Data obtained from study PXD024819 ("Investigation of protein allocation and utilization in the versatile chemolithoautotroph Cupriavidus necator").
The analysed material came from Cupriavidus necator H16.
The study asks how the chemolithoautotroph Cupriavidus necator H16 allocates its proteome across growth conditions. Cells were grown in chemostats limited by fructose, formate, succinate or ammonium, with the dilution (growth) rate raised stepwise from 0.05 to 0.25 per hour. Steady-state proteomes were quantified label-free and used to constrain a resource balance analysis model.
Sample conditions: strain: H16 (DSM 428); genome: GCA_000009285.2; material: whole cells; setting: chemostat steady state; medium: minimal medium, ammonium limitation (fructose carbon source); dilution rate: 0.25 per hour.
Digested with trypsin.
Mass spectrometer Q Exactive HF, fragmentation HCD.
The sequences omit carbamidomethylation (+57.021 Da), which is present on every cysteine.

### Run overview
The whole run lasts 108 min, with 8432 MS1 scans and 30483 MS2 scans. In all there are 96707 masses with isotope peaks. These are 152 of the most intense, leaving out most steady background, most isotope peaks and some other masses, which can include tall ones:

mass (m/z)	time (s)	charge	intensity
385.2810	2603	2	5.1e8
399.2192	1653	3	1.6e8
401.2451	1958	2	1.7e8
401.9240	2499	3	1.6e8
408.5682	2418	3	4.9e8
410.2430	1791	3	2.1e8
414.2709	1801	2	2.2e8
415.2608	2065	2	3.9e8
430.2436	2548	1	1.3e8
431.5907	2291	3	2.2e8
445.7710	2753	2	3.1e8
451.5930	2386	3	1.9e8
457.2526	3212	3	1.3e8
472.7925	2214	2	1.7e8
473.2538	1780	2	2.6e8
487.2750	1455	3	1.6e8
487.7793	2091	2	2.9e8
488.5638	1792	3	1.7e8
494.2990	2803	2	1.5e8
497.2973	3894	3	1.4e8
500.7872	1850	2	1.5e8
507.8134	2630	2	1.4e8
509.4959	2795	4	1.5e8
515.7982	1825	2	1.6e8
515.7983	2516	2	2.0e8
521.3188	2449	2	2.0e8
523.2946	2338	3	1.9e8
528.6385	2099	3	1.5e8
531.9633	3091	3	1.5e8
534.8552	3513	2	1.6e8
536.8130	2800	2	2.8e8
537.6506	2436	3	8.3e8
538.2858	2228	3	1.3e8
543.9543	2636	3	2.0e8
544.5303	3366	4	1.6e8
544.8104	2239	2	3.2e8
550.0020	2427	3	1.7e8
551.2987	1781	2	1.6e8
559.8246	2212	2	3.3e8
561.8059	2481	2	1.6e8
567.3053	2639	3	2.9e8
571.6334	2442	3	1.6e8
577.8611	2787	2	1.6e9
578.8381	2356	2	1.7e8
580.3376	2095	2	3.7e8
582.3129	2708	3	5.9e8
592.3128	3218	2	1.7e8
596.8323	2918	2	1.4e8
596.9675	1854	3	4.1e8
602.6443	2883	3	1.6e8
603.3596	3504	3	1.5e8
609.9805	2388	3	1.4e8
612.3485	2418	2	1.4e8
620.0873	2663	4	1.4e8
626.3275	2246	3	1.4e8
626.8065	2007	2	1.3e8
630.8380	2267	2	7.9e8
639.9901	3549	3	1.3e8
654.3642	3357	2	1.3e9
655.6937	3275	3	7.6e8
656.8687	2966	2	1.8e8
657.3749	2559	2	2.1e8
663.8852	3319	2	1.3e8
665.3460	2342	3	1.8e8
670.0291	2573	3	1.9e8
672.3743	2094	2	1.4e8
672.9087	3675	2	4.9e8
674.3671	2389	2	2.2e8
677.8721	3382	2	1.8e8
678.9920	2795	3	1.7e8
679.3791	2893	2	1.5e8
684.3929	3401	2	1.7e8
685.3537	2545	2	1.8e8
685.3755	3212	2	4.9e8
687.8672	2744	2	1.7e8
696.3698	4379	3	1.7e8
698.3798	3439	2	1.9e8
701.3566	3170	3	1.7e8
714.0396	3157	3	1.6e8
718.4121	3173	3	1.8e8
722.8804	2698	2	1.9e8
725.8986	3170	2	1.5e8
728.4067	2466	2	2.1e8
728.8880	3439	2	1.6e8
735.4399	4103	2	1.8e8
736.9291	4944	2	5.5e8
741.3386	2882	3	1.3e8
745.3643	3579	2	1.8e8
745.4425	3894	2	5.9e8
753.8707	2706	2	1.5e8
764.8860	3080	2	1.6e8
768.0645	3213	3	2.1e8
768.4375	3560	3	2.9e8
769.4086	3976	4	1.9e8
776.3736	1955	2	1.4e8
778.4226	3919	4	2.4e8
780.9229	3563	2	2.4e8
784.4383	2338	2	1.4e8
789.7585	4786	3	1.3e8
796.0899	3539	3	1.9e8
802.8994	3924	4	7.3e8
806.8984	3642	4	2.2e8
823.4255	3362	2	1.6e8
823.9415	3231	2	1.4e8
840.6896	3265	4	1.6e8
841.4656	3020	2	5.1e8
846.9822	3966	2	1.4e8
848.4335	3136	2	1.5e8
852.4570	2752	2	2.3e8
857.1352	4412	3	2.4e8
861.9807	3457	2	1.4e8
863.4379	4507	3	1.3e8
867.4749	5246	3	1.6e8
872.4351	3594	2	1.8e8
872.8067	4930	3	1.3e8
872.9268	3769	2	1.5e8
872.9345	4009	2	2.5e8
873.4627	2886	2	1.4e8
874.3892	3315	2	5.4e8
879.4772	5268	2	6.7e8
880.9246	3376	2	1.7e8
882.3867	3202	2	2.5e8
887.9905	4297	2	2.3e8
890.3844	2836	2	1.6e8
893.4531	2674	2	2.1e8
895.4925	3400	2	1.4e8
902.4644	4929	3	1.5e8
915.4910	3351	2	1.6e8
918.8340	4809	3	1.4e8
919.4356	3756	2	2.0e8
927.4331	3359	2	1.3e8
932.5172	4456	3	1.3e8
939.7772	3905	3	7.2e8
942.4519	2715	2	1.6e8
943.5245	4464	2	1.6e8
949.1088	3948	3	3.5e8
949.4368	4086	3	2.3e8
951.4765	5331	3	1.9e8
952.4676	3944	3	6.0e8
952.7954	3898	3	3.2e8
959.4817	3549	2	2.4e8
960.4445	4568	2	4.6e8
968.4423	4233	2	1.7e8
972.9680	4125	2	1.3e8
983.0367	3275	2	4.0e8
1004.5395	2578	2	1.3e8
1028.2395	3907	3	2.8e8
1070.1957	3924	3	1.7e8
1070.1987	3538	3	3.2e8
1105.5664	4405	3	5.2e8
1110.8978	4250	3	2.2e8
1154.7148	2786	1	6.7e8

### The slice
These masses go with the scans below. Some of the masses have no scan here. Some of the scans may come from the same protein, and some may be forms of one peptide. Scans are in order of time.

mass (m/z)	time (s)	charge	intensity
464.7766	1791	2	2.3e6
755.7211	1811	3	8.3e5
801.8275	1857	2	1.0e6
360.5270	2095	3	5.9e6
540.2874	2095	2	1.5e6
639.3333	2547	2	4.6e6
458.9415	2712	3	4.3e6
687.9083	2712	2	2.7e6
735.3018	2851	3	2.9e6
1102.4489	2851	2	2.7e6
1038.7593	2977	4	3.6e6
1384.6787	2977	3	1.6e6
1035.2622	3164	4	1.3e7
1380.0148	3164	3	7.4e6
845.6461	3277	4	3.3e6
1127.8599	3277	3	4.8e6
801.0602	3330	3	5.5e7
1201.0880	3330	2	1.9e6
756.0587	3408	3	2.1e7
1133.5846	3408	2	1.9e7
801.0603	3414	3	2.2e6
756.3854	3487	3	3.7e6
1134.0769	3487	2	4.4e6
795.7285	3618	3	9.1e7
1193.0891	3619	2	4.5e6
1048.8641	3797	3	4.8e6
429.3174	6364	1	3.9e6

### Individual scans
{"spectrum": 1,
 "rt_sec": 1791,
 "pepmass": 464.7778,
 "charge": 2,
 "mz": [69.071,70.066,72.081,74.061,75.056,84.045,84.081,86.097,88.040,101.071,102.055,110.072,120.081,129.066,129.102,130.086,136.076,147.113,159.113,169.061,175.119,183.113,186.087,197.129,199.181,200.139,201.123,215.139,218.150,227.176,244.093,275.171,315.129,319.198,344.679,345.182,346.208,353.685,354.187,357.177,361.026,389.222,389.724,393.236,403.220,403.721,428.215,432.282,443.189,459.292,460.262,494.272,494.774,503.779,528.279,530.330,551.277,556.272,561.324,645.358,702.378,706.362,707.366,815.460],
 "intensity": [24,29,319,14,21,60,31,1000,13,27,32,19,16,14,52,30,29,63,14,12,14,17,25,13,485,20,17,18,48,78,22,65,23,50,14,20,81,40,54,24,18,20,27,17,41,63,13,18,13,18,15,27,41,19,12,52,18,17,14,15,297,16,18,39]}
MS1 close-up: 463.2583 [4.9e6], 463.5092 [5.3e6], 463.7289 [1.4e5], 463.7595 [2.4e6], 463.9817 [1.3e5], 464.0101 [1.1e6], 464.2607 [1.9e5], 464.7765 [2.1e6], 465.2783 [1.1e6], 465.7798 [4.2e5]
What each peak is: 84.081 -> imm. K-NH3 | 86.097 -> imm. L/I | 88.040 -> imm. D | 101.071 -> internal AG-CO | 129.066 -> internal AG | 129.102 -> y1-H2O+ | 130.086 -> y1-NH3+ | 147.113 -> y1+ | 199.181 -> a2+ | 200.139 -> y2-H2O+ | 201.123 -> y2-NH3+ | 218.150 -> y2+ | 227.176 -> b2+ | 244.093 -> internal GDA | 275.171 -> y3+ | 346.208 -> y4+ | 357.177 -> internal IGDA | 459.292 -> y5+ | 530.330 -> y6+ | 645.358 -> y7+ | 702.378 -> y8+ | 815.460 -> y9+
Leading candidate: IIGDAIAGAK
Est. probability: 0.99
Source protein: ABC-type transporter, periplasmic component: HAAT family (livK1, Q0K8G3)
Likely co-fragmented peptide: VRHPSEVLSVGQEITAK (4+, m/z 463.26): 319.198 -> y3+ | 393.236 -> b3+ | 432.282 -> y4+ | 561.324 -> y5+ | 706.362 -> b6+

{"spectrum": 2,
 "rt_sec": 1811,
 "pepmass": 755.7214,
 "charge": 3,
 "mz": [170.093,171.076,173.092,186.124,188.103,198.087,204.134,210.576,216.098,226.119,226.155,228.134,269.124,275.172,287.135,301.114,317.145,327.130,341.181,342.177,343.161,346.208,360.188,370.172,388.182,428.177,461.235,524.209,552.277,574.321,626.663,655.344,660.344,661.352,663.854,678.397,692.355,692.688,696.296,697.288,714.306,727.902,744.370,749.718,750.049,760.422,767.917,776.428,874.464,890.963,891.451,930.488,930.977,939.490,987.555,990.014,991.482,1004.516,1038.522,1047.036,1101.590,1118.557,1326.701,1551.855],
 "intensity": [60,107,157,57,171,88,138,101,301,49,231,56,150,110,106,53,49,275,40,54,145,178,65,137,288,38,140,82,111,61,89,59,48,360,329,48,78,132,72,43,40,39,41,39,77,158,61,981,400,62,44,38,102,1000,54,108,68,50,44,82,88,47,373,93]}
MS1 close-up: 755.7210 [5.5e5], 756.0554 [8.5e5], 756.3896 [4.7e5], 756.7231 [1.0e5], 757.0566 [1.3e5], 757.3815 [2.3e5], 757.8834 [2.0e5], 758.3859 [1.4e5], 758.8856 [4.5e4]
What each peak is: 173.092 -> b2+ | 186.124 -> y2-H2O+ | 188.103 -> internal TN-CO | 198.087 -> internal TN-H2O | 204.134 -> y2+ | 216.098 -> internal TN | 226.119 -> internal PQ | 226.155 -> internal PK | 228.134 -> internal NI | 269.124 -> b3-H2O+ | 275.172 -> y3+ | 287.135 -> b3+ | 317.145 -> internal TNT | 327.130 -> internal PND | 341.181 -> internal DPK | 342.177 -> internal NIN | 346.208 -> y4+ | 360.188 -> a4+ | 370.172 -> b4-H2O+ | 388.182 -> b4+ | 428.177 -> internal TPND | 461.235 -> y5+ | 552.277 -> internal PNDPK | 574.321 -> y6+ | 655.344 -> y13-NH3++ | 660.344 -> y19+++ | 661.352 -> y7+ | 663.854 -> y13++ | 678.397 -> internal PKPQNI | 696.296 -> b7-H2O+ | 714.306 -> b7+ | 727.902 -> y14++ | 744.370 -> b14-H2O++ | 749.718 -> parent-H2O+++ | 750.049 -> parent-NH3+++ | 760.422 -> y8+ | 767.917 -> y15-NH3++ | 776.428 -> y15++ | 874.464 -> y9+ | 890.963 -> y17++ | 930.488 -> y18-H2O++ | 930.977 -> y18-NH3++ | 939.490 -> y18++ | 987.555 -> y10+ | 990.014 -> y19++ | 1038.522 -> y20-NH3++ | 1047.036 -> y20++ | 1101.590 -> y11+ | 1326.701 -> y13+ | 1551.855 -> y15+
Leading candidate: ATNTPNDPKPQNINVSIDAAGK
Est. probability: 0.99
Source protein: Biopolymer transport protein (exbD1, Q0K8Q0)

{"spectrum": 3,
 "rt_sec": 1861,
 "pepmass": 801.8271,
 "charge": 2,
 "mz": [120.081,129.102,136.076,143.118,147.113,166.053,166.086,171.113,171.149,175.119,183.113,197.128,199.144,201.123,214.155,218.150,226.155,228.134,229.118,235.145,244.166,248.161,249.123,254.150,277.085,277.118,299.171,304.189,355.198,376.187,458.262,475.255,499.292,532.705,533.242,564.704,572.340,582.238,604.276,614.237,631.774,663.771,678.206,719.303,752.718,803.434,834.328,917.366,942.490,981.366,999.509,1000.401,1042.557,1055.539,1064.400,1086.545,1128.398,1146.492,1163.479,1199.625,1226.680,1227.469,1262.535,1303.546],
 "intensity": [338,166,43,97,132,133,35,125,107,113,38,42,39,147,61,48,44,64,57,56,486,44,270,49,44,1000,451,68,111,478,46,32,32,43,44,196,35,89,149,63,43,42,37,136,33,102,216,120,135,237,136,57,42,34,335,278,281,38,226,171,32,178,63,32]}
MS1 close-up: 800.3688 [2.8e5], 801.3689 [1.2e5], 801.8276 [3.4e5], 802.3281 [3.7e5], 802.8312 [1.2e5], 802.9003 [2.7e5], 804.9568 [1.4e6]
What each peak is: 120.081 -> imm. F | 129.102 -> y1-H2O+ | 147.113 -> y1+ | 171.149 -> internal VV-CO | 199.144 -> internal VV | 201.123 -> internal EV-CO | 226.155 -> y2-H2O+ | 229.118 -> internal EV | 244.166 -> y2+ | 249.123 -> a2+ | 277.118 -> b2+ | 355.198 -> y3-H2O+ | 376.187 -> b3+ | 475.255 -> b4+ | 532.705 -> y9-CH4SO++ | 533.242 -> y4+ | 564.704 -> y9++ | 582.238 -> y10-CH4SO++ | 604.276 -> y5+ | 614.237 -> y10++ | 631.774 -> y11-CH4SO++ | 663.771 -> y11++ | 719.303 -> y6+ | 834.328 -> y7+ | 917.366 -> y8-CH4SO+ | 981.366 -> y8+ | 1064.400 -> y9-CH4SO+ | 1128.398 -> y9+ | 1227.469 -> y10+ | 1262.535 -> y11-CH4SO+
Leading candidate: FEVVM(+15.99)M(+15.99)DDACEPK
Est. probability: 0.99
Source protein: ABC-type transporter, periplasmic component: HAAT family (livK1, Q0K8G3)

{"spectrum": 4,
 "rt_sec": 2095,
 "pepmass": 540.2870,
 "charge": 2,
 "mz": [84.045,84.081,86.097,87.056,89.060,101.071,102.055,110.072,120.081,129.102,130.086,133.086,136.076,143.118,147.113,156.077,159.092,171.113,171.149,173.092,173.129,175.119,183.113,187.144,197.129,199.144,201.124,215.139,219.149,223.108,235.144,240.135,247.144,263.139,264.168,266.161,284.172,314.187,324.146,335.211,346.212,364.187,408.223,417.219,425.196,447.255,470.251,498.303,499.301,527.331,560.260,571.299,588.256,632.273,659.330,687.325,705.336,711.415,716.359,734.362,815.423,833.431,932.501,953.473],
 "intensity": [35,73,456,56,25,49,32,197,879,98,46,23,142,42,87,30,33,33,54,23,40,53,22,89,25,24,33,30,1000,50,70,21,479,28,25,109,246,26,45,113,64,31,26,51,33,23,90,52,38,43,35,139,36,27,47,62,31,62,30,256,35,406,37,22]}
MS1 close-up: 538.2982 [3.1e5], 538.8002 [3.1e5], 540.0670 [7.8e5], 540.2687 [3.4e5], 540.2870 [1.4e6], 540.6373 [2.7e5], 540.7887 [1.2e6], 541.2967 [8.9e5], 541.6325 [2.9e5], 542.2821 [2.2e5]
What each peak is: 84.081 -> imm. K-NH3 | 110.072 -> imm. H | 120.081 -> imm. F | 129.102 -> y1-H2O+ | 130.086 -> y1-NH3+ | 136.076 -> imm. Y | 147.113 -> y1+ | 159.092 -> imm. W | 171.149 -> internal VV-CO | 199.144 -> internal VV | 219.149 -> a2+ | 235.144 -> internal VY-CO | 247.144 -> b2+ | 263.139 -> internal VY | 266.161 -> y2-H2O+ | 284.172 -> y2+ | 324.146 -> internal WH | 346.212 -> b3+ | 364.187 -> internal VYT | 417.219 -> y6++ | 425.196 -> internal TWH | 470.251 -> y3+ | 571.299 -> y4+ | 588.256 -> internal YTWH | 716.359 -> y5-H2O+ | 734.362 -> y5+ | 815.423 -> y6-H2O+ | 833.431 -> y6+ | 932.501 -> y7+
Leading candidate: FVVYTWHK
Est. probability: 0.99
Source protein: ABC-type transporter, periplasmic component: HAAT family (livK1, Q0K8G3)

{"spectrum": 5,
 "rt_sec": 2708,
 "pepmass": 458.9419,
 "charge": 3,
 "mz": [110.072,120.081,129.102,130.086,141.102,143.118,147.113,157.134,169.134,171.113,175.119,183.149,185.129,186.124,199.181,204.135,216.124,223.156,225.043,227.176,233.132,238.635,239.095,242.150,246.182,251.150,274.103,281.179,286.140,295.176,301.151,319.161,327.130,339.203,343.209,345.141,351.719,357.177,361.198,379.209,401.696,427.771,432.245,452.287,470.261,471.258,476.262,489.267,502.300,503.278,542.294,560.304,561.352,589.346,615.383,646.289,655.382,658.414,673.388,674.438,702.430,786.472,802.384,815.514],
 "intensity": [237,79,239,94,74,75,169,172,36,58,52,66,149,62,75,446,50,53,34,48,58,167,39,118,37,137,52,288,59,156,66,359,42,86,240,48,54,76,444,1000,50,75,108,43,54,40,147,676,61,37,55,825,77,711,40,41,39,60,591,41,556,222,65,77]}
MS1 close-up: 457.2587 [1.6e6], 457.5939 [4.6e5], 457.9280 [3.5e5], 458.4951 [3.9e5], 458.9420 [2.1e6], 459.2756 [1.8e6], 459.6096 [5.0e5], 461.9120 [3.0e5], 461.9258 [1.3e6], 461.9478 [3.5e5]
What each peak is: 110.072 -> imm. H | 129.102 -> y1-H2O+ | 130.086 -> y1-NH3+ | 143.118 -> internal GL-CO | 147.113 -> y1+ | 157.134 -> internal LA-CO | 171.113 -> internal GL | 185.129 -> internal LA | 186.124 -> y2-H2O+ | 199.181 -> internal LI-CO | 204.135 -> y2+ | 223.156 -> a2+ | 227.176 -> internal LI | 238.635 -> b4++ | 242.150 -> internal IQ | 251.150 -> b2+ | 286.140 -> internal GLD | 295.176 -> b5++ | 301.151 -> y3-H2O+ | 319.161 -> y3+ | 339.203 -> internal IQP | 343.209 -> b6-NH3++ | 351.719 -> b6++ | 357.177 -> internal AGLD | 361.198 -> b3-H2O+ | 379.209 -> b3+ | 432.245 -> y4+ | 452.287 -> internal IQPL | 471.258 -> y5-H2O+ | 476.262 -> b4+ | 489.267 -> y5+ | 542.294 -> y6-H2O+ | 560.304 -> y6+ | 561.352 -> a5+ | 589.346 -> b5+ | 655.382 -> y7-H2O+ | 673.388 -> y7+ | 674.438 -> a6+ | 702.430 -> b6+ | 786.472 -> y8+ | 815.514 -> b7+
Leading candidate: HIQPLILAGLDGK
Est. probability: 0.99
Source protein: NADH-quinone oxidoreductase subunit F (nuoF, Q0KCS5)

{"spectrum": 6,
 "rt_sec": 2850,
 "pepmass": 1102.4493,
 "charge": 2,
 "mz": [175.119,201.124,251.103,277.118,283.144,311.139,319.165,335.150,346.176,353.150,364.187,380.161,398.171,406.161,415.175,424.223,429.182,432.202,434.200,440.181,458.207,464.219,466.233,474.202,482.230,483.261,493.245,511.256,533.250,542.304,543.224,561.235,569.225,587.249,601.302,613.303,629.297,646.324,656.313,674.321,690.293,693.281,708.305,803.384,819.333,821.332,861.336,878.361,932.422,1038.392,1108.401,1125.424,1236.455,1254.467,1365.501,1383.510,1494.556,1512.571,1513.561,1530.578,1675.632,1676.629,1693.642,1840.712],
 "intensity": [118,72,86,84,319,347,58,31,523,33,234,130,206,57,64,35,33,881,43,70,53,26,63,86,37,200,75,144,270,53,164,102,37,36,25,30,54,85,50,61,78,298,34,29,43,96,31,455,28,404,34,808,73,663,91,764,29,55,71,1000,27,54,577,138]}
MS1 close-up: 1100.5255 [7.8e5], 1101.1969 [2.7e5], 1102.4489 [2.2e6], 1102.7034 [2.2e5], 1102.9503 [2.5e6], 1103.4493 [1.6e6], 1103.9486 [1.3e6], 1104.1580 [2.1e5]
What each peak is: 175.119 -> y1+ | 201.124 -> b2+ | 251.103 -> internal SY | 277.118 -> internal FE | 283.144 -> internal YF-CO | 311.139 -> internal YF | 335.150 -> y2+ | 346.176 -> b3-H2O+ | 364.187 -> b3+ | 380.161 -> internal SYF-H2O | 398.171 -> internal SYF | 406.161 -> internal FEE | 415.175 -> y3-NH3+ | 432.202 -> y3+ | 440.181 -> internal YFE | 458.207 -> internal FYF | 474.202 -> internal YFY | 483.261 -> a4+ | 493.245 -> b4-H2O+ | 511.256 -> b4+ | 533.250 -> y4+ | 561.235 -> internal SYFY | 569.225 -> internal YFEE | 587.249 -> internal FYFE | 646.324 -> a5+ | 656.313 -> b5-H2O+ | 674.321 -> b5+ | 693.281 -> y5+ | 803.384 -> b6-H2O+ | 821.332 -> y6+ | 861.336 -> y7-NH3+ | 878.361 -> y7+ | 932.422 -> b7-H2O+ | 1038.392 -> y8+ | 1108.401 -> y9-NH3+ | 1125.424 -> y9+ | 1236.455 -> y10-H2O+ | 1254.467 -> y10+ | 1365.501 -> y11-H2O+ | 1383.510 -> y11+ | 1512.571 -> y12-H2O+ | 1513.561 -> y12-NH3+ | 1530.578 -> y12+ | 1675.632 -> y13-H2O+ | 1676.629 -> y13-NH3+ | 1693.642 -> y13+ | 1840.712 -> y14+
Leading candidate: LSYFYFEESCGQCTPCR
Est. probability: 0.99
Source protein: NADH-quinone oxidoreductase subunit F (nuoF, Q0KCS5)

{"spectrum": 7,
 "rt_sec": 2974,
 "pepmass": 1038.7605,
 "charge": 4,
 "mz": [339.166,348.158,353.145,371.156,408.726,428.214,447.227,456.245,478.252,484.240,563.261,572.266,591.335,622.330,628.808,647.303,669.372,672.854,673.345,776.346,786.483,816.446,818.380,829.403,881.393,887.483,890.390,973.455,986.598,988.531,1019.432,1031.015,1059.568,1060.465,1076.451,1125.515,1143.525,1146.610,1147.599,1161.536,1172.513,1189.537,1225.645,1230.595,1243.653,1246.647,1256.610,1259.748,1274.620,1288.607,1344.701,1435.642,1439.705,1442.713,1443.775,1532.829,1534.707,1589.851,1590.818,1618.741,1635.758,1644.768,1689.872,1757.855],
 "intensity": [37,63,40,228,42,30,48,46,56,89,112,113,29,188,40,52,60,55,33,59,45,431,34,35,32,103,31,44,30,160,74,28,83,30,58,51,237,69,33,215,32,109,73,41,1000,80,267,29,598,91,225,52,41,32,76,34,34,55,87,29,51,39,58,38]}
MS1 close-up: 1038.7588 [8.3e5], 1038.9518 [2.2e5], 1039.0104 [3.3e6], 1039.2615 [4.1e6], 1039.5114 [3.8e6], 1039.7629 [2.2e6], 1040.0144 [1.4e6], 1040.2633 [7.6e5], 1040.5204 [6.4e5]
What each peak is: 348.158 -> internal M(+15.99)VT | 371.156 -> internal PASD | 408.726 -> y7++ | 428.214 -> internal PSATA | 447.227 -> internal VM(+15.99)VT | 478.252 -> y4+ | 484.240 -> internal PASDI | 572.266 -> b11-H2O++ | 591.335 -> y5+ | 622.330 -> y12++ | 628.808 -> b12-H2O++ | 647.303 -> internal PASDIY | 669.372 -> b6+ | 672.854 -> y13++ | 816.446 -> y7+ | 829.403 -> b7+ | 887.483 -> y8+ | 973.455 -> b9+ | 988.531 -> y9+ | 1059.568 -> y10+ | 1143.525 -> b11-H2O+ | 1146.610 -> y11+ | 1161.536 -> b11+ | 1225.645 -> y12-H2O+ | 1243.653 -> y12+ | 1256.610 -> b12-H2O+ | 1274.620 -> b12+ | 1344.701 -> y13+ | 1439.705 -> y27++ | 1442.713 -> b14+ | 1443.775 -> y14+ | 1590.818 -> y15+ | 1644.768 -> b16+ | 1689.872 -> y16+ | 1757.855 -> b17+
Leading candidate: YVIGHVCSGSTIPASDIYENEGIVM(+15.99)VTPSATAPQLTETK
Est. probability: 0.50
Alternatives: YVIGHVCSGSTLPASDIYENEGIVM(+15.99)VTPSATAPQLTETK (confidence 0.50)
The sequence fits with Ile and with Leu.
Source protein: ABC-type transporter, periplasmic component: HAAT family (livK1, Q0K8G3)

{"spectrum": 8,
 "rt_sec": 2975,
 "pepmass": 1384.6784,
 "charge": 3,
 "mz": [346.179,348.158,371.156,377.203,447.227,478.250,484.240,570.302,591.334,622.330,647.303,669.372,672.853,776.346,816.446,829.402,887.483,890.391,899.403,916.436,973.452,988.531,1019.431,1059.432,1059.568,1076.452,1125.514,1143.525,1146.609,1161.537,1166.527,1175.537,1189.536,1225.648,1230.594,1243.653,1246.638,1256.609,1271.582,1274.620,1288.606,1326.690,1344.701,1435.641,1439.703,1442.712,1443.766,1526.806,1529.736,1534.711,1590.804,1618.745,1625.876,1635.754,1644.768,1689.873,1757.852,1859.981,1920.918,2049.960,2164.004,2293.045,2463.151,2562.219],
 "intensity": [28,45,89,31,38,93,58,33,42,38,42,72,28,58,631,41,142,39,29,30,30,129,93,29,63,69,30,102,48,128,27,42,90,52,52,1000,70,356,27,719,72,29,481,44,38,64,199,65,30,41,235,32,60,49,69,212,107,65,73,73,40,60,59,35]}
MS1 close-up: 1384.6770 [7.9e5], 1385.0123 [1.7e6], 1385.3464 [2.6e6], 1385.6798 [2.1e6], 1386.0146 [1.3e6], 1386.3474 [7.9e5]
What each peak is: 346.179 -> internal VM(+15.99)V | 348.158 -> internal M(+15.99)VT | 371.156 -> internal PASD | 377.203 -> y3+ | 447.227 -> internal VM(+15.99)VT | 478.250 -> y4+ | 484.240 -> internal PASDI | 570.302 -> b5+ | 591.334 -> y5+ | 622.330 -> y12++ | 647.303 -> internal PASDIY | 669.372 -> b6+ | 672.853 -> y13++ | 816.446 -> y7+ | 829.402 -> b7+ | 887.483 -> y8+ | 916.436 -> b8+ | 973.452 -> b9+ | 988.531 -> y9+ | 1059.568 -> y10+ | 1143.525 -> b11-H2O+ | 1146.609 -> y11+ | 1161.537 -> b11+ | 1166.527 -> b22-H2O++ | 1175.537 -> b22++ | 1225.648 -> y12-H2O+ | 1243.653 -> y12+ | 1256.609 -> b12-H2O+ | 1274.620 -> b12+ | 1326.690 -> y13-H2O+ | 1344.701 -> y13+ | 1439.703 -> y27++ | 1442.712 -> b14+ | 1443.766 -> y14+ | 1526.806 -> y15-CH4SO+ | 1529.736 -> b15+ | 1590.804 -> y15+ | 1625.876 -> y16-CH4SO+ | 1644.768 -> b16+ | 1689.873 -> y16+ | 1757.852 -> b17+ | 1859.981 -> y18+ | 1920.918 -> b18+ | 2049.960 -> b19+ | 2164.004 -> b20+ | 2293.045 -> b21+ | 2463.151 -> b23+ | 2562.219 -> b24+
Leading candidate: YVIGHVCSGSTIPASDIYENEGIVM(+15.99)VTPSATAPQLTETK
Est. probability: 0.50
Alternatives: YVIGHVCSGSTLPASDIYENEGIVM(+15.99)VTPSATAPQLTETK (confidence 0.50)
The sequence fits with Ile and with Leu.
Source protein: ABC-type transporter, periplasmic component: HAAT family (livK1, Q0K8G3)

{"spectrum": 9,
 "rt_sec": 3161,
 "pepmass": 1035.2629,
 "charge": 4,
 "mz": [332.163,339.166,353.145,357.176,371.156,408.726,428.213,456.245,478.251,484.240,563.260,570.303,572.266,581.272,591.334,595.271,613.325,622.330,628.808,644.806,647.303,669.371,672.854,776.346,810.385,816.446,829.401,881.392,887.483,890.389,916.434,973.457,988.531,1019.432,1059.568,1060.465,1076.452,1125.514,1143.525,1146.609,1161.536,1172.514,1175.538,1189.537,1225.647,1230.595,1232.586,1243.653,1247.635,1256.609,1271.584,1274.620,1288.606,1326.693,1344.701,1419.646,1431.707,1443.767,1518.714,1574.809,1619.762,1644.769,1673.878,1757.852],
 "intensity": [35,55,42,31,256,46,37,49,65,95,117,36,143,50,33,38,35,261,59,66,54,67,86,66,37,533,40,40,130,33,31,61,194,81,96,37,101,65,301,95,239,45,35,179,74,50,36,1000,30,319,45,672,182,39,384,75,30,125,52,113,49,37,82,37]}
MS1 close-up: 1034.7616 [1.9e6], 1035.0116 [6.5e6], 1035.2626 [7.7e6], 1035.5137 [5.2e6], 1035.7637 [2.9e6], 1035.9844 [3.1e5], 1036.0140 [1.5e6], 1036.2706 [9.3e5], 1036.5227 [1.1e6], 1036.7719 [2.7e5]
What each peak is: 332.163 -> internal MVT | 357.176 -> internal TPSA | 371.156 -> internal PASD | 408.726 -> y7++ | 428.213 -> internal PSATA | 478.251 -> y4+ | 484.240 -> internal PASDI | 570.303 -> b5+ | 572.266 -> b11-H2O++ | 581.272 -> b11++ | 591.334 -> y5+ | 613.325 -> y12-H2O++ | 622.330 -> y12++ | 628.808 -> b12-H2O++ | 647.303 -> internal PASDIY | 669.371 -> b6+ | 672.854 -> y13++ | 816.446 -> y7+ | 829.401 -> b7+ | 887.483 -> y8+ | 916.434 -> b8+ | 973.457 -> b9+ | 988.531 -> y9+ | 1059.568 -> y10+ | 1143.525 -> b11-H2O+ | 1146.609 -> y11+ | 1161.536 -> b11+ | 1175.538 -> b22++ | 1225.647 -> y12-H2O+ | 1243.653 -> y12+ | 1256.609 -> b12-H2O+ | 1274.620 -> b12+ | 1326.693 -> y13-H2O+ | 1344.701 -> y13+ | 1431.707 -> y27++ | 1443.767 -> y14+ | 1574.809 -> y15+ | 1644.769 -> b16+ | 1673.878 -> y16+ | 1757.852 -> b17+
Leading candidate: YVIGHVCSGSTIPASDIYENEGIVMVTPSATAPQLTETK with an M+2 precursor
Est. probability: 0.50
Alternatives: YVIGHVCSGSTLPASDIYENEGIVMVTPSATAPQLTETK with an M+2 precursor (confidence 0.50)
The sequence fits with Ile and with Leu.
Source protein: ABC-type transporter, periplasmic component: HAAT family (livK1, Q0K8G3)

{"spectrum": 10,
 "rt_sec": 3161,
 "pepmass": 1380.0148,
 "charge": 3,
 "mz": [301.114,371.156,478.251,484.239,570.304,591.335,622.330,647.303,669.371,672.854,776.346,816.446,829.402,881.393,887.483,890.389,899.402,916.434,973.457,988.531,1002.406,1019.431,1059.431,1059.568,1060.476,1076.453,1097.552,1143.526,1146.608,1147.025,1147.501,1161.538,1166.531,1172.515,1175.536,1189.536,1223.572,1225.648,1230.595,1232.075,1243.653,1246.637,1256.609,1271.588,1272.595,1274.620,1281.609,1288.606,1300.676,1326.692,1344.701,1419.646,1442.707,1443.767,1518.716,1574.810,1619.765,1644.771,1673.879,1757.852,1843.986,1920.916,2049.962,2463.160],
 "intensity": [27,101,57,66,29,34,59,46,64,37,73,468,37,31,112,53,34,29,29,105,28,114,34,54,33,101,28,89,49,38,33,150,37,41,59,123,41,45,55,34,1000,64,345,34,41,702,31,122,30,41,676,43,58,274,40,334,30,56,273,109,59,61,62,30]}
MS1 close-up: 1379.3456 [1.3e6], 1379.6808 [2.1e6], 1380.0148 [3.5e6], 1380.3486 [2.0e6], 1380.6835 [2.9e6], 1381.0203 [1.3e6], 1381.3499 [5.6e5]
What each peak is: 301.114 -> internal NEG | 371.156 -> internal PASD | 478.251 -> y4+ | 484.239 -> internal PASDI | 570.304 -> b5+ | 591.335 -> y5+ | 622.330 -> y12++ | 647.303 -> internal PASDIY | 669.371 -> b6+ | 672.854 -> y13++ | 816.446 -> y7+ | 829.402 -> b7+ | 887.483 -> y8+ | 916.434 -> b8+ | 973.457 -> b9+ | 988.531 -> y9+ | 1059.568 -> y10+ | 1143.526 -> b11-H2O+ | 1146.608 -> y11+ | 1147.025 -> b21++ | 1161.538 -> b11+ | 1166.531 -> b22-H2O++ | 1175.536 -> b22++ | 1223.572 -> b23-NH3++ | 1225.648 -> y12-H2O+ | 1232.075 -> b23++ | 1243.653 -> y12+ | 1246.637 -> y23++ | 1256.609 -> b12-H2O+ | 1274.620 -> b12+ | 1281.609 -> b24++ | 1326.692 -> y13-H2O+ | 1344.701 -> y13+ | 1442.707 -> b14+ | 1443.767 -> y14+ | 1574.810 -> y15+ | 1644.771 -> b16+ | 1673.879 -> y16+ | 1757.852 -> b17+ | 1843.986 -> y18+ | 1920.916 -> b18+ | 2049.962 -> b19+ | 2463.160 -> b23+
Leading candidate: YVIGHVCSGSTIPASDIYENEGIVMVTPSATAPQLTETK with an M+2 precursor
Est. probability: 0.50
Alternatives: YVIGHVCSGSTLPASDIYENEGIVMVTPSATAPQLTETK with an M+2 precursor (confidence 0.50)
The sequence fits with Ile and with Leu.
Source protein: ABC-type transporter, periplasmic component: HAAT family (livK1, Q0K8G3)

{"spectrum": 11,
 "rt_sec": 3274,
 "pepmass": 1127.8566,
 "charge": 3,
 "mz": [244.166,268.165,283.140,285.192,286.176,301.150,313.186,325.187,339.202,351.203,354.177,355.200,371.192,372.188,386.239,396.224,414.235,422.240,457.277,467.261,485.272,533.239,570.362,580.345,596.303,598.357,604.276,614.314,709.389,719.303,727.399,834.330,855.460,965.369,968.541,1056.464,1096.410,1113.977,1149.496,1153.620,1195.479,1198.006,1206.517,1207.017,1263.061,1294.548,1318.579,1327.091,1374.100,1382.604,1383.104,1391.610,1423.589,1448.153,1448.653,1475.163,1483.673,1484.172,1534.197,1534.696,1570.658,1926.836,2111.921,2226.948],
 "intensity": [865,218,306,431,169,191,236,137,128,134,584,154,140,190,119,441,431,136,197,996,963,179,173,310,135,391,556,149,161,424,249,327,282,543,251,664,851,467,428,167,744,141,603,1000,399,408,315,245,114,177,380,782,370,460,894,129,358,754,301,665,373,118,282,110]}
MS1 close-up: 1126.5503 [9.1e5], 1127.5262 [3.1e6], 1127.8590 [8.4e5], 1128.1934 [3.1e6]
What each peak is: 244.166 -> y2+ | 268.165 -> internal ALT-H2O | 285.192 -> a4+ | 286.176 -> internal ALT | 313.186 -> b4+ | 355.200 -> y3-H2O+ | 371.192 -> internal IEQ | 386.239 -> a5+ | 396.224 -> b5-H2O+ | 414.235 -> b5+ | 457.277 -> a6+ | 467.261 -> b6-H2O+ | 485.272 -> b6+ | 533.239 -> y4+ | 570.362 -> a7+ | 580.345 -> b7-H2O+ | 598.357 -> b7+ | 604.276 -> y5+ | 709.389 -> b8-H2O+ | 719.303 -> y6+ | 727.399 -> b8+ | 834.330 -> y7+ | 855.460 -> b9+ | 965.369 -> y8+ | 968.541 -> b10+ | 1056.464 -> y20++ | 1096.410 -> y9+ | 1113.977 -> y21++ | 1149.496 -> y22++ | 1153.620 -> b12+ | 1195.479 -> y10+ | 1198.006 -> y23-NH3++ | 1206.517 -> y23++ | 1207.017 -> y23++ isotope | 1263.061 -> y24++ | 1294.548 -> y11+ | 1318.579 -> y25-NH3++ | 1327.091 -> y25++ | 1382.604 -> y26-H2O++ | 1383.104 -> y26-NH3++ | 1391.610 -> y26++ | 1423.589 -> y12+ | 1448.153 -> y27++ | 1448.653 -> y27++ isotope | 1475.163 -> y28-NH3++ | 1483.673 -> y28++ | 1484.172 -> y28++ isotope | 1534.197 -> y29++ | 1534.696 -> y29++ isotope | 1570.658 -> y13+ | 1926.836 -> y17+ | 2111.921 -> y20+ | 2226.948 -> y21+
Leading candidate: AGALTAIEQLNAN(+0.98)GGAGGNKFEVVMMDDACEPK with an M+2 precursor
Est. probability: 0.90
Source protein: ABC-type transporter, periplasmic component: HAAT family (livK1, Q0K8G3)

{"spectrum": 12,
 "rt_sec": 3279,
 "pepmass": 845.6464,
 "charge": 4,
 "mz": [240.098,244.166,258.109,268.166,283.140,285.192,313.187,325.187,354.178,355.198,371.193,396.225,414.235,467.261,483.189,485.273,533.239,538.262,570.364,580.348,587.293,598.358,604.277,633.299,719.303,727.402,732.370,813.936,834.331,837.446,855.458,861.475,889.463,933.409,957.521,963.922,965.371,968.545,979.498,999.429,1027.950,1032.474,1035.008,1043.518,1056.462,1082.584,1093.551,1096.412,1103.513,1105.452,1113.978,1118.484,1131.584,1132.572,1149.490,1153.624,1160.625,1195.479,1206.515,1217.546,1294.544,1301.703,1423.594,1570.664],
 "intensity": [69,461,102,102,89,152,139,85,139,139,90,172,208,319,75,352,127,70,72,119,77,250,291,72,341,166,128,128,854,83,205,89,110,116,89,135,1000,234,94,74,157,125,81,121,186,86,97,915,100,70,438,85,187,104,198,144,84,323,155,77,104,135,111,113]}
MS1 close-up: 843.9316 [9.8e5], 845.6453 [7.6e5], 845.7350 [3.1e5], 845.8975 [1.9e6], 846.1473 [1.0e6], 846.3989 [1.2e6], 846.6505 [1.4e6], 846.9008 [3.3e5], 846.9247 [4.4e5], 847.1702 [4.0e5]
Relative to scan 3, this peptide measures about 1776.92 Da heavier. The peaks in common include scan 3's y2+, y4+, y5+, y6+ and y7+.
What each peak is: 240.098 -> internal EQ-H2O | 244.166 -> y2+ | 258.109 -> internal EQ | 285.192 -> a4+ | 313.187 -> b4+ | 355.198 -> y3-H2O+ | 371.193 -> internal IEQ | 396.225 -> b5-H2O+ | 414.235 -> b5+ | 467.261 -> b6-H2O+ | 483.189 -> y8++ | 485.273 -> b6+ | 533.239 -> y4+ | 570.364 -> a7+ | 580.348 -> b7-H2O+ | 598.358 -> b7+ | 604.277 -> y5+ | 719.303 -> y6+ | 727.402 -> b8+ | 834.331 -> y7+ | 837.446 -> b9-H2O+ | 855.458 -> b9+ | 963.922 -> y17++ | 965.371 -> y8+ | 968.545 -> b10+ | 1027.950 -> y19++ | 1035.008 -> b22-NH3++ | 1043.518 -> b22++ | 1056.462 -> y20++ | 1082.584 -> b11+ | 1096.412 -> y9+ | 1103.513 -> y32+++ | 1113.978 -> y21++ | 1149.490 -> y22++ | 1153.624 -> b12+ | 1195.479 -> y10+ | 1206.515 -> y23++ | 1294.544 -> y11+ | 1423.594 -> y12+ | 1570.664 -> y13+
Leading candidate: AGALTAIEQLNAN(+0.98)GGAGGNKFEVVMMDDACEPK
Est. probability: 0.99
Source protein: ABC-type transporter, periplasmic component: HAAT family (livK1, Q0K8G3)

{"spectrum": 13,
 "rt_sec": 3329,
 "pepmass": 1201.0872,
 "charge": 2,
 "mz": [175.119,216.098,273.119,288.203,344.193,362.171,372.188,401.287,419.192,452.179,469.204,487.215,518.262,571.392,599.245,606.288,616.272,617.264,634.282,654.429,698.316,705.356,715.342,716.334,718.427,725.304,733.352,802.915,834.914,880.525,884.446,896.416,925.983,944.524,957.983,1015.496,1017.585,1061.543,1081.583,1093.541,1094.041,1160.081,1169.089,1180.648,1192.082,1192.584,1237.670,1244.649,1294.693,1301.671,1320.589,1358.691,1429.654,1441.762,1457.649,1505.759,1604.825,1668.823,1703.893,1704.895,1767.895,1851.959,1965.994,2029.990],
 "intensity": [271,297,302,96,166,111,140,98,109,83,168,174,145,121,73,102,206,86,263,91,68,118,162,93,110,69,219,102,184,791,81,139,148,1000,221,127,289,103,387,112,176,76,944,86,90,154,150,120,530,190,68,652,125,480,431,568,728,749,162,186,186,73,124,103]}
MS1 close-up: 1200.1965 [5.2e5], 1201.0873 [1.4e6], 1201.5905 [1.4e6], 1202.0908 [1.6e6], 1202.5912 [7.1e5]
What each peak is: 175.119 -> y1+ | 216.098 -> b2+ | 273.119 -> b3+ | 288.203 -> y2+ | 344.193 -> a4+ | 362.171 -> internal VDF | 372.188 -> b4+ | 401.287 -> y3+ | 419.192 -> internal GVDF | 469.204 -> b5-H2O+ | 487.215 -> b5+ | 571.392 -> y5+ | 606.288 -> a6+ | 616.272 -> b6-H2O+ | 634.282 -> b6+ | 654.429 -> y6-CH4SO+ | 705.356 -> a7+ | 715.342 -> b7-H2O+ | 718.427 -> y6+ | 733.352 -> b7+ | 802.915 -> y14-CH4SO++ | 834.914 -> y14++ | 880.525 -> y8-CH4SO+ | 884.446 -> y15++ | 896.416 -> b8+ | 925.983 -> y16-CH4SO++ | 944.524 -> y8+ | 957.983 -> y16++ | 1015.496 -> y17++ | 1017.585 -> y9-CH4SO+ | 1061.543 -> y19-CH4SO++ | 1081.583 -> y9+ | 1093.541 -> y19++ | 1094.041 -> y19++ isotope | 1169.089 -> parent-CH4SO++ | 1180.648 -> y10-CH4SO+ | 1192.082 -> parent-H2O++ | 1192.584 -> parent-NH3++ | 1237.670 -> y11-CH4SO+ | 1244.649 -> y10+ | 1294.693 -> y12-CH4SO+ | 1301.671 -> y11+ | 1320.589 -> b12+ | 1358.691 -> y12+ | 1429.654 -> a13+ | 1441.762 -> y13-CH4SO+ | 1457.649 -> b13+ | 1505.759 -> y13+ | 1604.825 -> y14-CH4SO+ | 1668.823 -> y14+ | 1703.893 -> y15-CH4SO+ | 1704.895 -> y15-CH4SO+ isotope | 1767.895 -> y15+ | 1965.994 -> y17-CH4SO+ | 2029.990 -> y17+
Leading candidate: SQGVDFVYFGGYHPEM(+15.99)GLLLR
Est. probability: 0.99
Source protein: ABC-type transporter, periplasmic component: HAAT family (livK1, Q0K8G3)

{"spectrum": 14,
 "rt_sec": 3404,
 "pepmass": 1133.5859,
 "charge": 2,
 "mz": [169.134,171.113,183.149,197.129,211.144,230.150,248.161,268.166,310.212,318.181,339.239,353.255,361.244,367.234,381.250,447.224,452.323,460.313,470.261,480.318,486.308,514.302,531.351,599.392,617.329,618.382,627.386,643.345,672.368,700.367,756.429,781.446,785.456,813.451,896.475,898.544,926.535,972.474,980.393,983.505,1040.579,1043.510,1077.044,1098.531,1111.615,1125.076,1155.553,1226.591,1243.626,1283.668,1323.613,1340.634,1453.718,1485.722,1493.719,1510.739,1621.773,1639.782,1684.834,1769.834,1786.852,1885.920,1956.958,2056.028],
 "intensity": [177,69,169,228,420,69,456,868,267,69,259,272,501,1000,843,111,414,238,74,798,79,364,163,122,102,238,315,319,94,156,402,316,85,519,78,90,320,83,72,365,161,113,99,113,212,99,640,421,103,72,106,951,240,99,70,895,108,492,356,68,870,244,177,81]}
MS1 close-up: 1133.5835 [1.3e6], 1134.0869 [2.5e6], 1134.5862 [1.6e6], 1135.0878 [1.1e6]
What each peak is: 169.134 -> internal PV-CO | 171.113 -> internal VA | 183.149 -> a2+ | 197.129 -> internal PV | 211.144 -> b2+ | 230.150 -> y2-H2O+ | 248.161 -> y2+ | 268.166 -> internal PVA | 310.212 -> b3+ | 318.181 -> internal AVF | 353.255 -> a4+ | 361.244 -> y3+ | 367.234 -> internal PVAV | 381.250 -> b4+ | 447.224 -> internal AVFE | 452.323 -> a5+ | 460.313 -> y4+ | 480.318 -> b5+ | 514.302 -> internal PVAVF | 531.351 -> y5+ | 599.392 -> a6+ | 618.382 -> y6+ | 627.386 -> b6+ | 643.345 -> internal PVAVFE | 756.429 -> b7+ | 781.446 -> y7+ | 785.456 -> a8+ | 813.451 -> b8+ | 896.475 -> y8+ | 898.544 -> a9+ | 926.535 -> b9+ | 983.505 -> y9+ | 1040.579 -> b10+ | 1077.044 -> y21++ | 1098.531 -> y10+ | 1111.615 -> b11+ | 1125.076 -> parent-NH3++ | 1155.553 -> y11+ | 1226.591 -> y12+ | 1283.668 -> b13+ | 1323.613 -> y13-NH3+ | 1340.634 -> y13+ | 1453.718 -> y14+ | 1485.722 -> b15+ | 1493.719 -> y15-NH3+ | 1510.739 -> y15+ | 1621.773 -> y16-H2O+ | 1639.782 -> y16+ | 1769.834 -> y17-NH3+ | 1786.852 -> y17+ | 1885.920 -> y18+ | 1956.958 -> y19+ | 2056.028 -> y20+
Leading candidate: IPVAVFEGINAGDSDYSAVITK
Est. probability: 0.99
Source protein: ABC-type transporter, periplasmic component: HAAT family (livK1, Q0K8G3)

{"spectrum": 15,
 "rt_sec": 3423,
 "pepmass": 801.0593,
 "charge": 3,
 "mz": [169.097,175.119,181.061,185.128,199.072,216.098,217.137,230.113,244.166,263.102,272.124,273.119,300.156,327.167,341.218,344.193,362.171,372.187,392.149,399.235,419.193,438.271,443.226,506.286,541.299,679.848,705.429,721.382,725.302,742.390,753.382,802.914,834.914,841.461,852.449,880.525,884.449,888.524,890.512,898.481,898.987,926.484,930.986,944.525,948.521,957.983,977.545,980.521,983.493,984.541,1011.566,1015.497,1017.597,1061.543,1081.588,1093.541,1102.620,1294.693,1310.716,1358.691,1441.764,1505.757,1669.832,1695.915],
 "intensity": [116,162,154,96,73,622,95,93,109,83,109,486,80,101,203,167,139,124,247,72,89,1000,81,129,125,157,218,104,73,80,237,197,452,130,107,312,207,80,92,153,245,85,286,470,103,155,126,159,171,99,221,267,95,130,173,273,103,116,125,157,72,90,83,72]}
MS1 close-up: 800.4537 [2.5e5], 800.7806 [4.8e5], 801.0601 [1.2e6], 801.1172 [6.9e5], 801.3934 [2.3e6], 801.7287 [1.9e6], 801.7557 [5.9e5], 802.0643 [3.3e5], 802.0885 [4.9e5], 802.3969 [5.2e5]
Same neutral mass as scan 13, in a different charge state, but 2 min later. The peaks in common include scan 13's y9+, y12+, y13+, y14++, y15++, y16++, y17++ and y19++.
What each peak is: 175.119 -> y1+ | 199.072 -> b2-NH3+ | 216.098 -> b2+ | 272.124 -> internal GVD | 273.119 -> b3+ | 344.193 -> a4+ | 362.171 -> internal VDF | 372.187 -> b4+ | 419.193 -> internal GVDF | 541.299 -> y9++ | 679.848 -> y12++ | 721.382 -> y13-CH4SO++ | 753.382 -> y13++ | 802.914 -> y14-CH4SO++ | 834.914 -> y14++ | 852.449 -> y15-CH4SO++ | 880.525 -> y8-CH4SO+ | 884.449 -> y15++ | 944.525 -> y8+ | 957.983 -> y16++ | 983.493 -> y17-CH4SO++ | 1015.497 -> y17++ | 1061.543 -> y19-CH4SO++ | 1081.588 -> y9+ | 1093.541 -> y19++ | 1294.693 -> y12-CH4SO+ | 1358.691 -> y12+ | 1441.764 -> y13-CH4SO+ | 1505.757 -> y13+
Leading candidate: SQGVDFVYFGGYHPEM(+15.99)GLLLR
Est. probability: 0.99
Source protein: ABC-type transporter, periplasmic component: HAAT family (livK1, Q0K8G3)
Likely co-fragmented peptide: RELPM(+15.99)VVGLLADLSGQPAVPPPK (3+, m/z 800.78): 244.166 -> y2+ | 341.218 -> y3+ | 399.235 -> b3+ | 438.271 -> y4+ | 705.429 -> y7+ | 742.390 -> b6+ | 841.461 -> b7+ | 890.512 -> y9+ | 898.481 -> b8+ | 977.545 -> y10+ | 1011.566 -> b9+ | 1310.716 -> b12+ | 1695.915 -> b16+

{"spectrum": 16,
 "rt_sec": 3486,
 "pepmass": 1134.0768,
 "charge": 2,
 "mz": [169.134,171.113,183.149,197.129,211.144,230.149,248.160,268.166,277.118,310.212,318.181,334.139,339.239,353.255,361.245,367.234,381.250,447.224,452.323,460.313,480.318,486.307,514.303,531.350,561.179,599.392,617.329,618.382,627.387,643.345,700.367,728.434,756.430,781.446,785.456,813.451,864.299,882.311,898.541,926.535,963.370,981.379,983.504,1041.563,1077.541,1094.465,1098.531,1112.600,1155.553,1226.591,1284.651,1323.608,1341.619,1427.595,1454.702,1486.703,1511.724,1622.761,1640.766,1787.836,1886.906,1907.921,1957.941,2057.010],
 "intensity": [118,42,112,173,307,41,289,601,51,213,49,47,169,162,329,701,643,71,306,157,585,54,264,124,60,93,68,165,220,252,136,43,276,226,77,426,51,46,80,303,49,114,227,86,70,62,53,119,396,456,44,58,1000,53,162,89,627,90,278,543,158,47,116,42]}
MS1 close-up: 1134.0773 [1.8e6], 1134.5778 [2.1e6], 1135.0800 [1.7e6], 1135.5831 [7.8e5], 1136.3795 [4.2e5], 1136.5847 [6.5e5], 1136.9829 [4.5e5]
Compared with scan 14, this peptide measures about 0.98 Da heavier. Shared peaks include scan 14's y4+, y5+, y6+, y7+, y9+, y10+, y11+ and y12+. Shifted by that mass: scan 14's b10+ to 1041.563, b11+ to 1112.600, b13+ to 1284.651, b15+ to 1486.703, y13+ to 1341.619.
What each peak is: 169.134 -> internal PV-CO | 171.113 -> internal VA | 183.149 -> a2+ | 197.129 -> internal PV | 211.144 -> b2+ | 230.149 -> y2-H2O+ | 248.160 -> y2+ | 268.166 -> internal PVA | 277.118 -> internal FE | 310.212 -> b3+ | 318.181 -> internal AVF | 334.139 -> internal FEG | 353.255 -> a4+ | 361.245 -> y3+ | 367.234 -> internal PVAV | 381.250 -> b4+ | 447.224 -> internal AVFE | 452.323 -> a5+ | 460.313 -> y4+ | 480.318 -> b5+ | 514.303 -> internal PVAVF | 531.350 -> y5+ | 599.392 -> a6+ | 618.382 -> y6+ | 627.387 -> b6+ | 643.345 -> internal PVAVFE | 728.434 -> a7+ | 756.430 -> b7+ | 781.446 -> y7+ | 785.456 -> a8+ | 813.451 -> b8+ | 898.541 -> a9+ | 926.535 -> b9+ | 983.504 -> y9+ | 1041.563 -> b10+ | 1077.541 -> y21++ | 1098.531 -> y10+ | 1112.600 -> b11+ | 1155.553 -> y11+ | 1226.591 -> y12+ | 1284.651 -> b13+ | 1323.608 -> y13-H2O+ | 1341.619 -> y13+ | 1454.702 -> y14+ | 1486.703 -> b15+ | 1511.724 -> y15+ | 1622.761 -> y16-H2O+ | 1640.766 -> y16+ | 1787.836 -> y17+ | 1886.906 -> y18+ | 1957.941 -> y19+ | 2057.010 -> y20+
Leading candidate: IPVAVFEGIN(+0.98)AGDSDYSAVITK
Est. probability: 0.99
Source protein: ABC-type transporter, periplasmic component: HAAT family (livK1, Q0K8G3)

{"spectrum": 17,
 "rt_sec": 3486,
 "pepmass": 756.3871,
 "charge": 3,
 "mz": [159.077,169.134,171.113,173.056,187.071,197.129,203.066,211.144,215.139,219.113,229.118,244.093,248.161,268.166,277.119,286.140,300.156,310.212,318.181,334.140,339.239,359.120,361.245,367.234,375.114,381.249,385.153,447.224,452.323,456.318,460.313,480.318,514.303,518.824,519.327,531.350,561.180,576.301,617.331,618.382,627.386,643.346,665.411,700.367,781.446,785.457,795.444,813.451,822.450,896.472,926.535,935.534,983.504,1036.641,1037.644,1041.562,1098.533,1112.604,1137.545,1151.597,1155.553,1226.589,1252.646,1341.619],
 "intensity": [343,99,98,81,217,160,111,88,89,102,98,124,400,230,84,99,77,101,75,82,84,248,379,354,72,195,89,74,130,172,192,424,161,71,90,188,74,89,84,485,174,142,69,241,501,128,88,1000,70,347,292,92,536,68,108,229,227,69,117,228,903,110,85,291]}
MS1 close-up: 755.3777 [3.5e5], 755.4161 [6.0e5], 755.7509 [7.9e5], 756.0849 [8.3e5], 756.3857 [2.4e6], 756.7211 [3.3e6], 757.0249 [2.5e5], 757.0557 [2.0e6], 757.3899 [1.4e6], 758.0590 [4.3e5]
The same neutral mass as scan 16, at another charge and at about the same time. The peaks in common include scan 16's y5+, y6+, y7+, y9+, y10+, y11+, y12+ and y13+.
What each peak is: 159.077 -> internal SA | 169.134 -> internal PV-CO | 171.113 -> internal VA | 173.056 -> internal GD | 187.071 -> internal EG | 197.129 -> internal PV | 203.066 -> internal DS | 211.144 -> b2+ | 215.139 -> internal IT | 229.118 -> internal IN(+0.98) | 244.093 -> internal N(+0.98)AG | 248.161 -> y2+ | 268.166 -> internal PVA | 277.119 -> internal FE | 286.140 -> internal GIN(+0.98) | 300.156 -> internal EGI | 310.212 -> b3+ | 318.181 -> internal AVF | 334.140 -> internal FEG | 359.120 -> internal N(+0.98)AGD | 361.245 -> y3+ | 367.234 -> internal PVAV | 375.114 -> internal GDSD | 381.249 -> b4+ | 447.224 -> internal AVFE | 452.323 -> a5+ | 460.313 -> y4+ | 480.318 -> b5+ | 514.303 -> internal PVAVF | 531.350 -> y5+ | 618.382 -> y6+ | 627.386 -> b6+ | 643.346 -> internal PVAVFE | 781.446 -> y7+ | 785.457 -> a8+ | 795.444 -> b8-H2O+ | 813.451 -> b8+ | 896.472 -> y8+ | 926.535 -> b9+ | 983.504 -> y9+ | 1041.562 -> b10+ | 1098.533 -> y10+ | 1112.604 -> b11+ | 1137.545 -> y11-H2O+ | 1155.553 -> y11+ | 1226.589 -> y12+ | 1341.619 -> y13+
Leading candidate: IPVAVFEGIN(+0.98)AGDSDYSAVITK
Est. probability: 0.99
Source protein: ABC-type transporter, periplasmic component: HAAT family (livK1, Q0K8G3)

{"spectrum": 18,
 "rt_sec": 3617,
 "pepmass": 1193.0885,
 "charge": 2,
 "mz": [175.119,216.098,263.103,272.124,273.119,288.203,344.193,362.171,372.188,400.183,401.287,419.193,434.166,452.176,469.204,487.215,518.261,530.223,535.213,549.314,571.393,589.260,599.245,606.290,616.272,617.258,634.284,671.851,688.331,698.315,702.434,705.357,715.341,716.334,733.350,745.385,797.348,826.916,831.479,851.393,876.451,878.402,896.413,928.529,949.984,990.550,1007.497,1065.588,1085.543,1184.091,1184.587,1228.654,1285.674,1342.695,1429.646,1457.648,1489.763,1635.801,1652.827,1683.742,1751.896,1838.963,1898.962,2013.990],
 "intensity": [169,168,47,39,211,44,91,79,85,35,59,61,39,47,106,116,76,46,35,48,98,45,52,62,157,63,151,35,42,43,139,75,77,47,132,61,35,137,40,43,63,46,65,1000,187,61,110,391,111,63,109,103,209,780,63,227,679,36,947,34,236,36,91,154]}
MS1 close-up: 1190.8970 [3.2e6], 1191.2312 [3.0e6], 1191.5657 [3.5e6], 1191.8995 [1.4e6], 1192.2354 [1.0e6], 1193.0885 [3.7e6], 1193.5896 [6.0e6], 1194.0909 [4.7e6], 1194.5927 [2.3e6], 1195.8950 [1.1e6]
Compared with scan 15, the neutral mass is about 15.99 Da lighter. Shared peaks include that scan's b2+, b3+, b4+ and y1+. Moved by the same mass, divided by the ion's charge: scan 15's y8+ to 928.529, y9+ to 1065.588, y12+ to 1342.695, y12++ to 671.851, y13+ to 1489.763.
What each peak is: 175.119 -> y1+ | 216.098 -> b2+ | 263.103 -> internal DF | 272.124 -> internal GVD | 273.119 -> b3+ | 288.203 -> y2+ | 344.193 -> a4+ | 362.171 -> internal VDF | 372.188 -> b4+ | 400.183 -> internal QGVD | 401.287 -> y3+ | 419.193 -> internal GVDF | 469.204 -> b5-H2O+ | 487.215 -> b5+ | 571.393 -> y5+ | 606.290 -> a6+ | 616.272 -> b6-H2O+ | 617.258 -> b6-NH3+ | 634.284 -> b6+ | 671.851 -> y12++ | 702.434 -> y6+ | 705.357 -> a7+ | 715.341 -> b7-H2O+ | 733.350 -> b7+ | 745.385 -> y13++ | 826.916 -> y14++ | 831.479 -> y7+ | 876.451 -> y15++ | 878.402 -> b8-H2O+ | 896.413 -> b8+ | 928.529 -> y8+ | 949.984 -> y16++ | 1007.497 -> y17++ | 1065.588 -> y9+ | 1085.543 -> y19++ | 1184.091 -> parent-H2O++ | 1184.587 -> parent-H2O++ isotope | 1228.654 -> y10+ | 1285.674 -> y11+ | 1342.695 -> y12+ | 1429.646 -> a13+ | 1457.648 -> b13+ | 1489.763 -> y13+ | 1635.801 -> y14-NH3+ | 1652.827 -> y14+ | 1683.742 -> b15+ | 1751.896 -> y15+ | 1898.962 -> y16+ | 2013.990 -> y17+
Leading candidate: SQGVDFVYFGGYHPEMGLLLR
Est. probability: 0.99
Source protein: ABC-type transporter, periplasmic component: HAAT family (livK1, Q0K8G3)

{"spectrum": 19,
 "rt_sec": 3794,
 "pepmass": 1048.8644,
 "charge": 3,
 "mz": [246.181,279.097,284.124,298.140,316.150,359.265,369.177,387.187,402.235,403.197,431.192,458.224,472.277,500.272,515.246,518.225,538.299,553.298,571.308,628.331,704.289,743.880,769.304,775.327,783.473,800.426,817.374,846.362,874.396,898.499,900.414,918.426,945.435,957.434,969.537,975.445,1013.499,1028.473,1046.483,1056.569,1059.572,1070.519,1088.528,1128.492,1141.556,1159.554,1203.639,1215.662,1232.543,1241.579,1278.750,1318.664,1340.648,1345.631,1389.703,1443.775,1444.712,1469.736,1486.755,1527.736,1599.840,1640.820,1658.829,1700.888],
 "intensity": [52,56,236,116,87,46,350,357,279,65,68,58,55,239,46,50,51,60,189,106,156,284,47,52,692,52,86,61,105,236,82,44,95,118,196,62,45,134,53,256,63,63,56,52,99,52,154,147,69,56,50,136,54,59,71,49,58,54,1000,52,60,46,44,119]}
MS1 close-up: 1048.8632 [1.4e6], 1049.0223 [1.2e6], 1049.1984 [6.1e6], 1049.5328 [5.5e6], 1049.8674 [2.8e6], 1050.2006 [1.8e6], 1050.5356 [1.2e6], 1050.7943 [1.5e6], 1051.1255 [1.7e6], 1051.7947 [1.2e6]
What each peak is: 246.181 -> y2+ | 284.124 -> internal PAD | 298.140 -> b3-H2O+ | 316.150 -> b3+ | 359.265 -> y3+ | 369.177 -> b4-H2O+ | 387.187 -> b4+ | 431.192 -> internal PADF | 472.277 -> a5+ | 500.272 -> b5+ | 518.225 -> internal PADFS | 538.299 -> internal PANAAL | 553.298 -> b6-H2O+ | 571.308 -> b6+ | 628.331 -> b7+ | 743.880 -> y15++ | 783.473 -> y8+ | 800.426 -> y16++ | 898.499 -> y9+ | 969.537 -> y10+ | 1056.569 -> y11+ | 1203.639 -> y12+ | 1232.543 -> b13+ | 1318.664 -> y13+ | 1345.631 -> b14+ | 1389.703 -> y14+ | 1444.712 -> b15+ | 1469.736 -> y15-NH3+ | 1486.755 -> y15+ | 1527.736 -> b16-H2O+ | 1599.840 -> y16+ | 1640.820 -> b17-H2O+ | 1658.829 -> b17+ | 1700.888 -> y17+
Leading candidate: DVTAIAGPSSEGM(+15.99)LVTLPADFSADPANAALVK
Est. probability: 0.99
Source protein: ABC-type transporter, periplasmic component: HAAT family (livK1, Q0K8G3)

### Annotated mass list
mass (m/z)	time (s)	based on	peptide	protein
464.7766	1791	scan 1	IIGDAIAGAK	livK1
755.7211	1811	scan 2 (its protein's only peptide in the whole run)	ATNTPNDPKPQNINVSIDAAGK	exbD1 (rests on one peptide)
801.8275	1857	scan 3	FEVVM(+15.99)M(+15.99)DDACEPK	livK1
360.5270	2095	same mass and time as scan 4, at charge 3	FVVYTWHK	livK1
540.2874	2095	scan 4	FVVYTWHK	livK1
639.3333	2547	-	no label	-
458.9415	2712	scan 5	HIQPLILAGLDGK	nuoF
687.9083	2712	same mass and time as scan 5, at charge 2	HIQPLILAGLDGK	nuoF
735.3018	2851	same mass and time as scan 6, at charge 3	LSYFYFEESCGQCTPCR	nuoF
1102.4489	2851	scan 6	LSYFYFEESCGQCTPCR	nuoF
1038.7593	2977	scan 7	YVIGHVCSGSTIPASDIYENEGIVM(+15.99)VTPSATAPQLTETK (I or L uncertain)	livK1
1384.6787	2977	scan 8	YVIGHVCSGSTIPASDIYENEGIVM(+15.99)VTPSATAPQLTETK (I or L uncertain)	livK1
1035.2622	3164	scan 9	YVIGHVCSGSTIPASDIYENEGIVMVTPSATAPQLTETK with an M+2 precursor (I or L uncertain)	livK1
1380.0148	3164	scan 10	YVIGHVCSGSTIPASDIYENEGIVMVTPSATAPQLTETK with an M+2 precursor (I or L uncertain)	livK1
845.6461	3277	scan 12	AGALTAIEQLNAN(+0.98)GGAGGNKFEVVMMDDACEPK	livK1
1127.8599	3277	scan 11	AGALTAIEQLNAN(+0.98)GGAGGNKFEVVMMDDACEPK with an M+2 precursor	livK1
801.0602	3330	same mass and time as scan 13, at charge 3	SQGVDFVYFGGYHPEM(+15.99)GLLLR	livK1
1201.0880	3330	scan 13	SQGVDFVYFGGYHPEM(+15.99)GLLLR	livK1
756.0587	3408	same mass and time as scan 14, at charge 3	IPVAVFEGINAGDSDYSAVITK	livK1
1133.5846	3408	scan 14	IPVAVFEGINAGDSDYSAVITK	livK1
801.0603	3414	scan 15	SQGVDFVYFGGYHPEM(+15.99)GLLLR	livK1
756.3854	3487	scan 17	IPVAVFEGIN(+0.98)AGDSDYSAVITK	livK1
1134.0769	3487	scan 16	IPVAVFEGIN(+0.98)AGDSDYSAVITK	livK1
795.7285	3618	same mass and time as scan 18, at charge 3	SQGVDFVYFGGYHPEMGLLLR	livK1
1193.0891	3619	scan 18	SQGVDFVYFGGYHPEMGLLLR	livK1
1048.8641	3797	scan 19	DVTAIAGPSSEGM(+15.99)LVTLPADFSADPANAALVK	livK1
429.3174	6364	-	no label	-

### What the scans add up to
- Scans 1, 3, 4, 7, 8, 9, 10, 11, 12, 13, 14, 15, 16, 17, 18 and 19: 8 peptides of ABC-type transporter, periplasmic component: HAAT family (livK1, Q0K8G3). These scans cover residues 48-80, 96-134, 192-213, 216-236, 257-288, 311-320 and 356-363 of its 371 residues.
- Scans 5 and 6: 2 peptides of NADH-quinone oxidoreductase subunit F (nuoF, Q0KCS5). These scans cover residues 8-20 and 340-356 of its 431 residues.